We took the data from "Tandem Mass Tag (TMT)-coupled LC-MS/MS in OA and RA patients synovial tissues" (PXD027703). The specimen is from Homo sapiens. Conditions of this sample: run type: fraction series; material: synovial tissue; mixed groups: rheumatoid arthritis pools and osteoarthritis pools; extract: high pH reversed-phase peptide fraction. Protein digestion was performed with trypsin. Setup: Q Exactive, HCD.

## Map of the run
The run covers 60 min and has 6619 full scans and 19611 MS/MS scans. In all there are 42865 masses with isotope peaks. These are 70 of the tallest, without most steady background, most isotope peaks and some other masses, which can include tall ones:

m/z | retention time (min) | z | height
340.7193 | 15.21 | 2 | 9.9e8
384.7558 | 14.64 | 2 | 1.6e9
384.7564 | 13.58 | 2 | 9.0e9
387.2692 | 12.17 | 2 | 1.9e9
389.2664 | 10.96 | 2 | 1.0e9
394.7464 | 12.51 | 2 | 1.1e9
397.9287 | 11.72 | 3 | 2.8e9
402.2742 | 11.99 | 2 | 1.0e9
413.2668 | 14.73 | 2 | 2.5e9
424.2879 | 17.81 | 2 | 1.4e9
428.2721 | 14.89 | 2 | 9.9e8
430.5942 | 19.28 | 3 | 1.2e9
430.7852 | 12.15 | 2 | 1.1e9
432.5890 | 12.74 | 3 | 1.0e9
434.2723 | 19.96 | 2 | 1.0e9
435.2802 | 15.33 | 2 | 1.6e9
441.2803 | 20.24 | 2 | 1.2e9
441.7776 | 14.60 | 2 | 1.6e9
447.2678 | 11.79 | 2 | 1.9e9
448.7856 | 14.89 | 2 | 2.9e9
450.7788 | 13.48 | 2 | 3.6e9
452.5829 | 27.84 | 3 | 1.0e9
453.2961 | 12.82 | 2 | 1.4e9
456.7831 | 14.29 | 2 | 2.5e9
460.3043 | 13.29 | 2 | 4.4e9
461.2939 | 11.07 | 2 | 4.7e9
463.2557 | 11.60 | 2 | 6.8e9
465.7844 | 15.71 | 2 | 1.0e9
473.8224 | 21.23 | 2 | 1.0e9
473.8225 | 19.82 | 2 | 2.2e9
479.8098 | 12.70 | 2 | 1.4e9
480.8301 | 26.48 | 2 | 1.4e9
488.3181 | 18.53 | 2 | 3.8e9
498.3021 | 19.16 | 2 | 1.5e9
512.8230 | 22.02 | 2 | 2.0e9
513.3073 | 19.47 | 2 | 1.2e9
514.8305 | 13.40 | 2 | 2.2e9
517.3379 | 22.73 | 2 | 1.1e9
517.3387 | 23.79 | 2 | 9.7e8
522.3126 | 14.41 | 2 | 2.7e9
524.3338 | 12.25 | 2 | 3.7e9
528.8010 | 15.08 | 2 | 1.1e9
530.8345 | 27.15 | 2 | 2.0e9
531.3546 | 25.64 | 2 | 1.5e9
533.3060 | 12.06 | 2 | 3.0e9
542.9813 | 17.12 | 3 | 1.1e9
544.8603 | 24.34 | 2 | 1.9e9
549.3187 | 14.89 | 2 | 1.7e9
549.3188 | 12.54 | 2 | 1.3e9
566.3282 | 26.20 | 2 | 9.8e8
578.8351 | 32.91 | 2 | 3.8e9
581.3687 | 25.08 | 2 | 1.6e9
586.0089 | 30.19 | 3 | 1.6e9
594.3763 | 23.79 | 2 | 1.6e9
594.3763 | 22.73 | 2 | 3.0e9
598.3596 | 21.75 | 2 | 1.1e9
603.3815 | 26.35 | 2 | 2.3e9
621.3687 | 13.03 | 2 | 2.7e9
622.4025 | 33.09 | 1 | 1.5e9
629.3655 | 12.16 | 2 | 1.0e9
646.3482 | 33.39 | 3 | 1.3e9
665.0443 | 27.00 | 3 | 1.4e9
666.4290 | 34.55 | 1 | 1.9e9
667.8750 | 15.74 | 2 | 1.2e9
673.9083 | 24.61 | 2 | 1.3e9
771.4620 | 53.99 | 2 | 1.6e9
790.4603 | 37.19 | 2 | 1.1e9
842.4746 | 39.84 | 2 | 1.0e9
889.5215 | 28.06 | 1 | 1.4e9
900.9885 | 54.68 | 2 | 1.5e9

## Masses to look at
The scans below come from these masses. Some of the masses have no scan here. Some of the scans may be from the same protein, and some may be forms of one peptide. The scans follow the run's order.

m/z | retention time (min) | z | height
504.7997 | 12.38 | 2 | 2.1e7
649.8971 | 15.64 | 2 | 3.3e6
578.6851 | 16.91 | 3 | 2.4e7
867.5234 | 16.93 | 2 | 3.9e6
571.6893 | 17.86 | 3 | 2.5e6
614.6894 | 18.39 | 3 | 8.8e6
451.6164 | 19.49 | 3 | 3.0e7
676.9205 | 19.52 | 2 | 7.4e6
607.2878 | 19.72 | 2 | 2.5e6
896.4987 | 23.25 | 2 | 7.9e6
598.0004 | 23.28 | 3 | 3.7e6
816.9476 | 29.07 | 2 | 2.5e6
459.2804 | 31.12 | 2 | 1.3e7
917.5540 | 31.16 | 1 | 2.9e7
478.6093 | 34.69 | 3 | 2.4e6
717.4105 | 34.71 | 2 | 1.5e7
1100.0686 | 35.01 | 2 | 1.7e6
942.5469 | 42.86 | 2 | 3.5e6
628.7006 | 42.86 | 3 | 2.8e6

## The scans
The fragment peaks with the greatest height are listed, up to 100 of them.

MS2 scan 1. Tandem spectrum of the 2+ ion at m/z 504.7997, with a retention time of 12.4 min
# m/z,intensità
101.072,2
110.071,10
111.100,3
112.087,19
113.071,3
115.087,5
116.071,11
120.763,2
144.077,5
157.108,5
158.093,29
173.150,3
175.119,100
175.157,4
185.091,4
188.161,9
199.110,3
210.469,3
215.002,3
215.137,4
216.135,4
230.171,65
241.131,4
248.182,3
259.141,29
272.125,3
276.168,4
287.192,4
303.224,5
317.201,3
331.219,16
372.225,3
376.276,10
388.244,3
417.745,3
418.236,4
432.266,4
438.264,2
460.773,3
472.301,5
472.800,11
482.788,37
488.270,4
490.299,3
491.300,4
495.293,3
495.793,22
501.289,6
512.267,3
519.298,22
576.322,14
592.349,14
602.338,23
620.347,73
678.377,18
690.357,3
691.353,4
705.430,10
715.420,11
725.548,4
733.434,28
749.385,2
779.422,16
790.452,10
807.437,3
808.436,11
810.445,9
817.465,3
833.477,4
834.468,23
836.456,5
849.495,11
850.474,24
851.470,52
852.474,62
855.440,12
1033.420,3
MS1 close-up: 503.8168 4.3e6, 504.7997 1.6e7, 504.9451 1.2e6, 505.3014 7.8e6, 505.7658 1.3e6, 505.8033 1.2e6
Interpreted peaks: y1 175.119; y2 276.168; y4 490.299; y6 678.377; b1 331.219; b2 432.266; b3 519.298; b4 620.347; b5 733.434; y1-18 157.108; y1-17 158.093; y2-17 259.141; y3-17 372.225; b3-18 501.289; b4-18 602.338; b5-18 715.420; a1 303.224; a3 491.300; a4 592.349; parent-18^2+ 495.793; TI internal 215.137; imm R-17 112.087; cleaved tag 230.171
Leading candidate: (tmt)-TTSTITR
Certainty: firm, 99%
Protein: Prolow-density lipoprotein receptor-related protein 1 (LRP1, Q07954)

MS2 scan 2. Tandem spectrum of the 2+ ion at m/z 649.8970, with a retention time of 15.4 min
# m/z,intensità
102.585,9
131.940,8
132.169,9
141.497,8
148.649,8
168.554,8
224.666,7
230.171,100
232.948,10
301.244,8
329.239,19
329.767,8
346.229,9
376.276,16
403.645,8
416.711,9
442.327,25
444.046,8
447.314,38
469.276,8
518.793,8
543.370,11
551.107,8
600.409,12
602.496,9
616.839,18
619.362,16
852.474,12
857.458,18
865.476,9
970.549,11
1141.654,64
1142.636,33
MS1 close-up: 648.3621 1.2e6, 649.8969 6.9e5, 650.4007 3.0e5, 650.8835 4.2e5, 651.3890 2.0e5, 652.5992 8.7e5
Interpreted peaks: y1 376.276; y2 447.314; y4 619.362; y6 857.458; y7 970.549; b1 329.239; b2 442.327; b3 543.370; b6 852.474; a1 301.244; cleaved tag 230.171
Leading candidate: (tmt)-VITHGDAK(tmt)
Certainty: firm, 99%
Protein: Myosin regulatory light chain 11 (MYL11, Q96A32)

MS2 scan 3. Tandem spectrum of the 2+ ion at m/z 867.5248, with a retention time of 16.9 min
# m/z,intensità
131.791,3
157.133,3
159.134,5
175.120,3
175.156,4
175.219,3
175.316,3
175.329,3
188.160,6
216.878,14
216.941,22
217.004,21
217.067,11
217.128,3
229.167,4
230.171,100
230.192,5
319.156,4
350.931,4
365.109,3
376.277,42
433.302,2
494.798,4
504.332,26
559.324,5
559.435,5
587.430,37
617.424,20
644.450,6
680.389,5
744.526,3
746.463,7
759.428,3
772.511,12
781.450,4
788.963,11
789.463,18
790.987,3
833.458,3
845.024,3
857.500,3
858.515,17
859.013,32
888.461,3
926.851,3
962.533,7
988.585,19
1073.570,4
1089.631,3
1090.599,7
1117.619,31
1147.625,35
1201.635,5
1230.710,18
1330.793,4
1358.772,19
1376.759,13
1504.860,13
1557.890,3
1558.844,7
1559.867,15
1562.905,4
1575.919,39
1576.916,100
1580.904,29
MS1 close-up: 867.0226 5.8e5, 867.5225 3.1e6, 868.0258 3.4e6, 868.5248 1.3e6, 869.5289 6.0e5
Interpreted peaks: y1 376.277; y2 504.332; y3 617.424; y4 746.463; y6 962.533; y7 1090.599; y8 1147.625; b1 587.430; b2 644.450; b3 772.511; b5 988.585; b5^2+ 494.798; b6 1117.619; b6^2+ 559.324; b7 1230.710; b8 1358.772; y5-18 857.500; y7-17 1073.570; a1 559.435; a3 744.526; a6 1089.631; parent-18^2+ 858.515; parent-17^2+ 859.013; cleaved tag 230.171
Leading candidate: (tmt)-K(tmt)GQSEEIQK(tmt)
Certainty: firm, 99%
Protein: Large ribosomal subunit protein eL24 (RPL24, P83731)

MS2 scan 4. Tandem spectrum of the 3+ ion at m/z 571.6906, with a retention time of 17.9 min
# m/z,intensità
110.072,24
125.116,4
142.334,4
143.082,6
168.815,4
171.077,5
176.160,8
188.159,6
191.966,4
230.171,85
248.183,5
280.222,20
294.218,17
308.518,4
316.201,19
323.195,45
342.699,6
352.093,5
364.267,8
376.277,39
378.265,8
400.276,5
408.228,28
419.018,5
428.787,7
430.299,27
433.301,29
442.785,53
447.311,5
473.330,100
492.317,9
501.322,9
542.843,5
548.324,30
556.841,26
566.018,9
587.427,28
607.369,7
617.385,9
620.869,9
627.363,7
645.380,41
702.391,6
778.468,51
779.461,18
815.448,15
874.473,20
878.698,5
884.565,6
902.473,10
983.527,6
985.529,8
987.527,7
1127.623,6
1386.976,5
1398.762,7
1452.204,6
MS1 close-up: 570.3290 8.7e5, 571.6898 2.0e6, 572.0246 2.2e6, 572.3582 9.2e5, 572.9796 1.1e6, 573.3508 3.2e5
Interpreted peaks: y1 376.277; y2 473.330; b1 587.427; b1^2+ 294.218; b3^2+ 378.265; b4 884.565; b4^2+ 442.785; b5^2+ 492.317; b6^2+ 556.841; b7^2+ 620.869; b6-17^2+ 548.324; parent-17^3+ 566.018; cleaved tag 230.171
Leading candidate: (tmt)-K(tmt)PAEVEQPK(tmt)
Certainty: firm, 99%
Protein: Triadin (TRDN, Q13061)

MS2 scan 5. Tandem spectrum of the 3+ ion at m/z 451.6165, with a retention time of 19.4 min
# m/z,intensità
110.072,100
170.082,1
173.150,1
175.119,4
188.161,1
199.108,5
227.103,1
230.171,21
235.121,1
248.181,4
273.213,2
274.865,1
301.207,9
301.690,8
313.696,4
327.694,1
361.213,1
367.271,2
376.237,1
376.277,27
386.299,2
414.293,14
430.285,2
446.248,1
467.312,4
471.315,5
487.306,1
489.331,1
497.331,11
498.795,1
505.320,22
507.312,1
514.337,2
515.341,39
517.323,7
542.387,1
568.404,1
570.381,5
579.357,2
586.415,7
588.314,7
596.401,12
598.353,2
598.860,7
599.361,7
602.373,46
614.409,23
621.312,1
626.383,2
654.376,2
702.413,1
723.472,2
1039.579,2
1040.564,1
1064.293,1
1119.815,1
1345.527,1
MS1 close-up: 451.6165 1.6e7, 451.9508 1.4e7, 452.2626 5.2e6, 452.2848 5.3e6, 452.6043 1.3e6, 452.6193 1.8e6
Interpreted peaks: y1 376.277; y2 505.320; y3 602.373; y3^2+ 301.690; b1 301.207; b2 414.293; b3 515.341; b4 614.409; b5^2+ 376.237; y2-18 487.306; y4-18^2+ 361.213; b3-18 497.331; b4-18 596.401; a1 273.213; a2 386.299; a4 586.415; PE-28 internal 199.108; PE internal 227.103; HP internal 235.121; imm H 110.072; cleaved tag 230.171
Leading candidate: (tmt)-AITVHPEK(tmt)
Certainty: firm, 99%
Protein: Prolow-density lipoprotein receptor-related protein 1 (LRP1, Q07954)

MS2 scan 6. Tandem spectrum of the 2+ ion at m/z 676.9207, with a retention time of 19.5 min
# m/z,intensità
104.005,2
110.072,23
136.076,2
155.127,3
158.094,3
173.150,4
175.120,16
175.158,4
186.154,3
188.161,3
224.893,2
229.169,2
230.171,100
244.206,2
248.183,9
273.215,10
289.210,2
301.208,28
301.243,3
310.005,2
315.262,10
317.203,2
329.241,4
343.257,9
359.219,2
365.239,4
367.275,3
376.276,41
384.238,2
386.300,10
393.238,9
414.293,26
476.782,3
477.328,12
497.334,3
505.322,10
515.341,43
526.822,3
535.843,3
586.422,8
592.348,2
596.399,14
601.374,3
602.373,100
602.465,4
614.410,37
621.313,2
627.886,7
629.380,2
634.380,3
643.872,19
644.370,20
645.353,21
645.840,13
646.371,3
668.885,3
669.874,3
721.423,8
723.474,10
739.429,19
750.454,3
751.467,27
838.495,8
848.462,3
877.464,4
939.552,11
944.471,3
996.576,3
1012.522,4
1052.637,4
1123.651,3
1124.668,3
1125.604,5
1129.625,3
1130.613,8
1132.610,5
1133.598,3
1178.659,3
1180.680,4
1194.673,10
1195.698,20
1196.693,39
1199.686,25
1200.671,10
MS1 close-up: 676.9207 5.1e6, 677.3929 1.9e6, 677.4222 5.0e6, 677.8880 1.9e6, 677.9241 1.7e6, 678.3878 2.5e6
Same neutral mass as scan 5, at another charge and at about the same time. The peaks in common include scan 5's b1, b2, b3, b4, y1, y2 and y3.
Interpreted peaks: y1 376.276; y2 505.322; y3 602.373; y4 739.429; y5 838.495; y6 939.552; y7 1052.637; y7^2+ 526.822; b1 301.208; b2 414.293; b3 515.341; b4 614.410; b5 751.467; y4-18 721.423; b3-18 497.334; b4-18 596.399; a1 273.215; a2 386.300; a5 723.474; imm H 110.072; cleaved tag 230.171
Leading candidate: (tmt)-AITVHPEK(tmt)
Certainty: firm, 99%
Protein: Prolow-density lipoprotein receptor-related protein 1 (LRP1, Q07954)

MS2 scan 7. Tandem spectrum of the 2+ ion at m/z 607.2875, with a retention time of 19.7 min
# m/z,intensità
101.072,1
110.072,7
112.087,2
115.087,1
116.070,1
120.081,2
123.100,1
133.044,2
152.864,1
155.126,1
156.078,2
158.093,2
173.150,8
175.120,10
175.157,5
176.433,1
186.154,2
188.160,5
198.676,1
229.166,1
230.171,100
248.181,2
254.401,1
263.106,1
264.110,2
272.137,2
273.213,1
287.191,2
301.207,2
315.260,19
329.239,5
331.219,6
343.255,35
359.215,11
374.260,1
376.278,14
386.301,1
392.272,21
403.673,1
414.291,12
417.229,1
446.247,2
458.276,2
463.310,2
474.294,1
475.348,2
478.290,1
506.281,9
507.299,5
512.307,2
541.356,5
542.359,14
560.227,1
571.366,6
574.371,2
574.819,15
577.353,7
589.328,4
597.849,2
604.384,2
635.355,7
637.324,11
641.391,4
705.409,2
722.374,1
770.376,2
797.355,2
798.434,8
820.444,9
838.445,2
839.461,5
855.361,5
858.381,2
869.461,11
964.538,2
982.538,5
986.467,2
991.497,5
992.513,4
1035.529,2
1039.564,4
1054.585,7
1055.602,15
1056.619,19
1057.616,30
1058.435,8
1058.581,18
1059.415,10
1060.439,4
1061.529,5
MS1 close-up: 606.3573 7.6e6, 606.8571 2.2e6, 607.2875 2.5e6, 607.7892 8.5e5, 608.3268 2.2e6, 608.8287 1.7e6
Interpreted peaks: y1 175.120; y6 855.361; b1 359.215; b2 506.281; b3 637.324; b4 797.355; y1-17 158.093; y2-17 272.137; y4-17 560.227; a1 331.219; a2 478.290; imm Q 101.072; imm R-17 112.087; imm F 120.081; imm C(cam) 133.044; cleaved tag 230.171
Leading candidate: (tmt)-EFMC(cam)QNR
Certainty: good, 90%
Protein: Prolow-density lipoprotein receptor-related protein 1 (LRP1, Q07954)

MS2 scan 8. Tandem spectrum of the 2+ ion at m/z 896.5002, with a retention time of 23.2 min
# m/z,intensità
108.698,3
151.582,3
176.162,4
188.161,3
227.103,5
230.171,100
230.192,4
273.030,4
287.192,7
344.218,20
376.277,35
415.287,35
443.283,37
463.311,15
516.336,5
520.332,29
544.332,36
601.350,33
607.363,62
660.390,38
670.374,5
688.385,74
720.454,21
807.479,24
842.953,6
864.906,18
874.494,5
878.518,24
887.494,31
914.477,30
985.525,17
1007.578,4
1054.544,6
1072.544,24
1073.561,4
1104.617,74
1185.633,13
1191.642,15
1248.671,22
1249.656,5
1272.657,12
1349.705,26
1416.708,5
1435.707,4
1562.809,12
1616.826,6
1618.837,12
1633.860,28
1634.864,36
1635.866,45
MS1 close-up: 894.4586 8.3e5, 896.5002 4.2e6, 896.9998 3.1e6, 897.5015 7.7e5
Interpreted peaks: y1 376.277; y2 463.311; y3 520.332; y4 607.363; y5 720.454; y6 807.479; y7 878.518; y9 1104.617; y10 1191.642; y11 1248.671; y12 1349.705; b1 287.192; b2 344.218; b3 443.283; b4 544.332; b5 601.350; b6 688.385; b8 914.477; b9 985.525; b10 1072.544; b11 1185.633; b12 1272.657; b14 1416.708; b6-18 670.374; b10-18 1054.544; a3 415.287; a4 516.336; a6 660.390; parent-18^2+ 887.494; PE internal 227.103; cleaved tag 230.171
Leading candidate: (tmt)-GGVTGSPEASISGSK(tmt)
Certainty: firm, 99%
Protein: Neuroblast differentiation-associated protein AHNAK (AHNAK, Q09666)

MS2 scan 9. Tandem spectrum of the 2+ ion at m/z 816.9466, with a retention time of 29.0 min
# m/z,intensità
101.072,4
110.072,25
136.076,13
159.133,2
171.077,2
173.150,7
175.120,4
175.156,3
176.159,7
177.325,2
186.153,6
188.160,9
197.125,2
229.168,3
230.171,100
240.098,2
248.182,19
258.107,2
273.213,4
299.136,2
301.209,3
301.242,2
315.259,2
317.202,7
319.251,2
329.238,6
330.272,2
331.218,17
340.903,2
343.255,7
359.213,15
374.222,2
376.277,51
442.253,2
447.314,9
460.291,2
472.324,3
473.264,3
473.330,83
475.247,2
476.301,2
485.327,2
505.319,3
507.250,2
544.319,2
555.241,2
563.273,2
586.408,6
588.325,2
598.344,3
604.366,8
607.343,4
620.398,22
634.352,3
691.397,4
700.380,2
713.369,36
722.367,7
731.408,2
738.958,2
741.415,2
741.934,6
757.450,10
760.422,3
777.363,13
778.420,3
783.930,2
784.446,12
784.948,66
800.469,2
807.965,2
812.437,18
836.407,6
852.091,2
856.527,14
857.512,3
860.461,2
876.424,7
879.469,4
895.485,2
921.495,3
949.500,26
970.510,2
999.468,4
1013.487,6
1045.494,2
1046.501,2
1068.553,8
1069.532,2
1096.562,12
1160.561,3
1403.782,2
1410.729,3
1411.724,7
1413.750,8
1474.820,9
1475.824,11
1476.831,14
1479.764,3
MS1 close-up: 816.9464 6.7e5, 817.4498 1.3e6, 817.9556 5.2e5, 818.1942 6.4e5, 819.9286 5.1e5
Interpreted peaks: y1 376.277; y2 473.330; y3 620.398; y4 757.450; y5 856.527; b1 359.213; b3 563.273; b5 777.363; b6 876.424; b7 1013.487; b7^2+ 507.250; b8 1160.561; b2-64 442.253; b4-64 598.344; b5-64 713.369; b6-64 812.437; b7-64 949.500; b8-64 1096.562; a1 331.218; parent-64^2+ 784.948; imm H 110.072; cleaved tag 230.171
Leading candidate: (tmt)-EM(ox)GVDVHFPK(tmt)
Certainty: firm, 99%
Protein: Neuroblast differentiation-associated protein AHNAK (AHNAK, Q09666)

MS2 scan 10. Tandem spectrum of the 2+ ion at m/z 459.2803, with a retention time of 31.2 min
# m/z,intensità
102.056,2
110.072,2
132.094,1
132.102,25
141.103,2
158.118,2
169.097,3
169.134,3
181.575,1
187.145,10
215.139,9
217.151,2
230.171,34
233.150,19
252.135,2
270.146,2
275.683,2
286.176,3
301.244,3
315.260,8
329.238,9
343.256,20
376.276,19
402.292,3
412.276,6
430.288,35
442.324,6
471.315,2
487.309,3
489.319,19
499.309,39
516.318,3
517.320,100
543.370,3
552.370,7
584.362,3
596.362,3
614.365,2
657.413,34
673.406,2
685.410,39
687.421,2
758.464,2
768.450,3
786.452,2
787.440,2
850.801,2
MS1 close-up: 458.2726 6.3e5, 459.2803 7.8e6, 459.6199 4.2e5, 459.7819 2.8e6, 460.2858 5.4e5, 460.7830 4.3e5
Interpreted peaks: y1 132.102; y2 233.150; b1 343.256; b2 430.288; b3 517.320; b5 685.410; b6 786.452; y2-18 215.139; y3-18 286.176; b2-18 412.276; b3-18 499.309; b4-18 596.362; b6-18 768.450; a1 315.260; a2 402.292; a5 657.413; a6 758.464; PA-28 internal 141.103; PA internal 169.097; PAT-18 internal 252.135; PAT internal 270.146; cleaved tag 230.171
Leading candidate: (tmt)-LSSPATL
Certainty: firm, 99%
Protein: Trypsin (P00761, Sus scrofa), a common contaminant

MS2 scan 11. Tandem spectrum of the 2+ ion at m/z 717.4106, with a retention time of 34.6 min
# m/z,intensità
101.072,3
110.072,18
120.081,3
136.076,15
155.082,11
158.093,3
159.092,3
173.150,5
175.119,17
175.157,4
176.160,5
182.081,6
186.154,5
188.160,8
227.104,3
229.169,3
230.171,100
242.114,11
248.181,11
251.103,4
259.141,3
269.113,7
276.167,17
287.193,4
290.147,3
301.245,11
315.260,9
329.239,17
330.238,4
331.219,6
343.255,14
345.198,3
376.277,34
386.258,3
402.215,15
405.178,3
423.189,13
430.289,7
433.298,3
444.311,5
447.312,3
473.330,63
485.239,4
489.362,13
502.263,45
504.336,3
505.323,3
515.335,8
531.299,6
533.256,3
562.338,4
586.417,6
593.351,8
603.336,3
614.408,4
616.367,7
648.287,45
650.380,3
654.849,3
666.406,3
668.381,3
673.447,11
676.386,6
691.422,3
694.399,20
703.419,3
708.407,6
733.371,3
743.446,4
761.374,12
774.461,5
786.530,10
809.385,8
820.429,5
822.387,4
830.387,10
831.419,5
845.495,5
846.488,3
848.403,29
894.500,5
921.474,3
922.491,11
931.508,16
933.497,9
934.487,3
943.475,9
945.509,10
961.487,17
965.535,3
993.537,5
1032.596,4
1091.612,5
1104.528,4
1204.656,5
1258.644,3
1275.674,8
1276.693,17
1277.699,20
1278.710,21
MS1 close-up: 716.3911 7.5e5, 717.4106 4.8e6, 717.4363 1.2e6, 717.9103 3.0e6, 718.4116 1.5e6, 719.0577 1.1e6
Interpreted peaks: y1 376.277; y2 473.330; y3 586.417; y4 673.447; y5 786.530; y7 1032.596; b1 287.193; b2 402.215; b3 533.256; b4 648.287; b5 761.374; b6 848.403; b7 961.487; b6-18 830.387; b7-18 943.475; a7 933.497; parent-18^2+ 708.407; cleaved tag 230.171
Leading candidate: (tmt)-GDMDISLPK(tmt)
Certainty: firm, 99%
Protein: Neuroblast differentiation-associated protein AHNAK (AHNAK, Q09666)

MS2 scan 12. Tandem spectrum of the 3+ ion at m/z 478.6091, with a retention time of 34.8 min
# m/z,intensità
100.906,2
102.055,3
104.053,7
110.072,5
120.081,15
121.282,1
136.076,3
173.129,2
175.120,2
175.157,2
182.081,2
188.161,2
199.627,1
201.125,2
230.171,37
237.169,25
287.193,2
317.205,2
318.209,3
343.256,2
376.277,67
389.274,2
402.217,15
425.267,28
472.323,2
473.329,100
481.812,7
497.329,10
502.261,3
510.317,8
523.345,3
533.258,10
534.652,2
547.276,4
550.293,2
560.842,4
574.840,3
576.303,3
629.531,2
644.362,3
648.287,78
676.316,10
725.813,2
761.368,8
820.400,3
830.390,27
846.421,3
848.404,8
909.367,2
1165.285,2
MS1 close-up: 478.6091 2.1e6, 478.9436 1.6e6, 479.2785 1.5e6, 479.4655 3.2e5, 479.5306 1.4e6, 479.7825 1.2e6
The same neutral mass as scan 11, in a different charge state and at about the same time. Shared peaks include scan 11's b1, b2, b3, b4, b5, b6, y1 and y2.
Interpreted peaks: y1 376.277; y2 473.329; y2^2+ 237.169; b1 287.193; b2 402.217; b3 533.258; b4 648.287; b5 761.368; b6 848.404; b6-18 830.390; IS-28 internal 173.129; IS internal 201.125; imm M 104.053; cleaved tag 230.171
Leading candidate: (tmt)-GDMDISLPK(tmt)
Certainty: firm, 99%
Protein: Neuroblast differentiation-associated protein AHNAK (AHNAK, Q09666)

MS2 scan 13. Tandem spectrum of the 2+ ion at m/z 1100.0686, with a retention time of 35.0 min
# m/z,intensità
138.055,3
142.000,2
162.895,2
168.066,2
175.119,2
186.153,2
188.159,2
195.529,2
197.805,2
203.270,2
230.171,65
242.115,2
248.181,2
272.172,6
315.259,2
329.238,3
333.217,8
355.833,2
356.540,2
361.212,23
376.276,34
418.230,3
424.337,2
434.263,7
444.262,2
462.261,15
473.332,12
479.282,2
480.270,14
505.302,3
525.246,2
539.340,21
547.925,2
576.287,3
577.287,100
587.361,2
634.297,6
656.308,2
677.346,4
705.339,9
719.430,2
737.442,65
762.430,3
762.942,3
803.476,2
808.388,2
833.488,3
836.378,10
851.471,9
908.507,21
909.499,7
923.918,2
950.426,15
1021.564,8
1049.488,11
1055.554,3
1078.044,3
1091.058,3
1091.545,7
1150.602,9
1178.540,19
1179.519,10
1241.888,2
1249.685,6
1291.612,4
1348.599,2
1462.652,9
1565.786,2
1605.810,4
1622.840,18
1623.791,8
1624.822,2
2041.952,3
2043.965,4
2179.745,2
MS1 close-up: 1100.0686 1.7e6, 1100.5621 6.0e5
Interpreted peaks: y1 376.276; y2 539.340; y4 737.442; y5 851.471; y6 908.507; y9 1249.685; y13 1622.840; b1 361.212; b2 462.261; b3 577.287; b4 634.297; b5 705.339; b6 836.378; b7 950.426; b8 1049.488; b9 1178.540; b10 1291.612; y4-18 719.430; y5-18 833.488; y13-17 1605.810; a1 333.217; a2 434.263; a5 677.346; a6 808.388; parent-18^2+ 1091.058; parent-17^2+ 1091.545; cleaved tag 230.171
Leading candidate: (tmt)-MTN(deam)GAMNVEIGNPTYK(tmt)
Certainty: firm, 99%
Protein: Prolow-density lipoprotein receptor-related protein 1 (LRP1, Q07954)

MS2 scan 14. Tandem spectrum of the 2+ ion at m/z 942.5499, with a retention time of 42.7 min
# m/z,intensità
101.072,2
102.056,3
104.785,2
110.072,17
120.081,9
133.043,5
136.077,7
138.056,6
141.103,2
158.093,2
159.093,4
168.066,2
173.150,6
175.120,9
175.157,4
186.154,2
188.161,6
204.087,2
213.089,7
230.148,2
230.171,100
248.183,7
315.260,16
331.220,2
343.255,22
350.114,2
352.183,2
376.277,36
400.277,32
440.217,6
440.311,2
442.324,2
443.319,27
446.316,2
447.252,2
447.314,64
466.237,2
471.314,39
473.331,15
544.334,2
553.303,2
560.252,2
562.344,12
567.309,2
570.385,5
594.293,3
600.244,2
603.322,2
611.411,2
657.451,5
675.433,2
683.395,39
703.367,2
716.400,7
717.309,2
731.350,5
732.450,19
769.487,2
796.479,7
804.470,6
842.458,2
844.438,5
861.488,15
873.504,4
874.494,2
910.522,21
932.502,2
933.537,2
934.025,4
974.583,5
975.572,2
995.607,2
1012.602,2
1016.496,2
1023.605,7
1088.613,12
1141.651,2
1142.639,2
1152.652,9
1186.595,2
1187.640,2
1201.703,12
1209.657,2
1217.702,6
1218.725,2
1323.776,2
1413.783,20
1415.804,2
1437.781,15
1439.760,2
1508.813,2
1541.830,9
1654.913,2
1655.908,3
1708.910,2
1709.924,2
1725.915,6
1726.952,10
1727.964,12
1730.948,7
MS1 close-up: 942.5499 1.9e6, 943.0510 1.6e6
Interpreted peaks: y1 376.277; y2 447.314; y3 562.344; y4 675.433; y5 732.450; y6 861.488; y7 974.583; y8 1088.613; y9 1201.703; y11 1413.783; y13 1541.830; b1 343.255; b2 400.277; b3 471.314; b5 683.395; b6 796.479; b7 910.522; b8 1023.605; b9 1152.652; b12 1437.781; b13 1508.813; y3-18 544.334; a1 315.260; a3 443.319; a8 995.607; parent-18^2+ 933.537; PD internal 213.089; PDIN internal 440.217; PDINI internal 553.303; imm E 102.056; cleaved tag 230.171
Leading candidate: (tmt)-LGAPDINIEGLDAK(tmt)
Certainty: firm, 99%
Protein: Neuroblast differentiation-associated protein AHNAK (AHNAK, Q09666)

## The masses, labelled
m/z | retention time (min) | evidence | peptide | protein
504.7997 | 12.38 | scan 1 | (tmt)-TTSTITR | LRP1
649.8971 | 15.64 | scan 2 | (tmt)-VITHGDAK(tmt) | MYL11
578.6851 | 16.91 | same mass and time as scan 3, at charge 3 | (tmt)-K(tmt)GQSEEIQK(tmt) | RPL24
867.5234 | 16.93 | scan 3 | (tmt)-K(tmt)GQSEEIQK(tmt) | RPL24
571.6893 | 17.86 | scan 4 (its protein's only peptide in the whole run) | (tmt)-K(tmt)PAEVEQPK(tmt) | TRDN (rests on one peptide)
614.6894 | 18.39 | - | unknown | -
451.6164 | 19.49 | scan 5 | (tmt)-AITVHPEK(tmt) | LRP1
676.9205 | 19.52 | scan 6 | (tmt)-AITVHPEK(tmt) | LRP1
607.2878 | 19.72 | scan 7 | (tmt)-EFMC(cam)QNR | LRP1
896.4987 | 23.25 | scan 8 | (tmt)-GGVTGSPEASISGSK(tmt) | AHNAK
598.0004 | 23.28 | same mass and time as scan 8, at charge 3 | (tmt)-GGVTGSPEASISGSK(tmt) | AHNAK
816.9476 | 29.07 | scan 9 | (tmt)-EM(ox)GVDVHFPK(tmt) | AHNAK
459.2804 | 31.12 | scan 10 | (tmt)-LSSPATL | Trypsin (P00761) of Sus scrofa, a contaminant
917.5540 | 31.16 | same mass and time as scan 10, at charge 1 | (tmt)-LSSPATL | Trypsin (P00761) of Sus scrofa, a contaminant
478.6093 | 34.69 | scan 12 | (tmt)-GDMDISLPK(tmt) | AHNAK
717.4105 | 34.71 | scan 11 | (tmt)-GDMDISLPK(tmt) | AHNAK
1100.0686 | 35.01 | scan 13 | (tmt)-MTN(deam)GAMNVEIGNPTYK(tmt) | LRP1
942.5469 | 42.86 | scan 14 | (tmt)-LGAPDINIEGLDAK(tmt) | AHNAK
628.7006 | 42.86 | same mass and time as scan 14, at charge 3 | (tmt)-LGAPDINIEGLDAK(tmt) | AHNAK

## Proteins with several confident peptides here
- Scans 1, 5, 6, 7 and 13: 4 peptides of Prolow-density lipoprotein receptor-related protein 1 (LRP1, Q07954). These scans cover residues 2012-2019, 2303-2309, 2822-2828 and 4459-4474 of its 4544 residues.
- Scans 8, 9, 11, 12 and 14: 4 peptides of Neuroblast differentiation-associated protein AHNAK (AHNAK, Q09666). These scans cover residues 4609-4617, 5168-5181, 5677-5686 and 5726-5740 of its 5890 residues.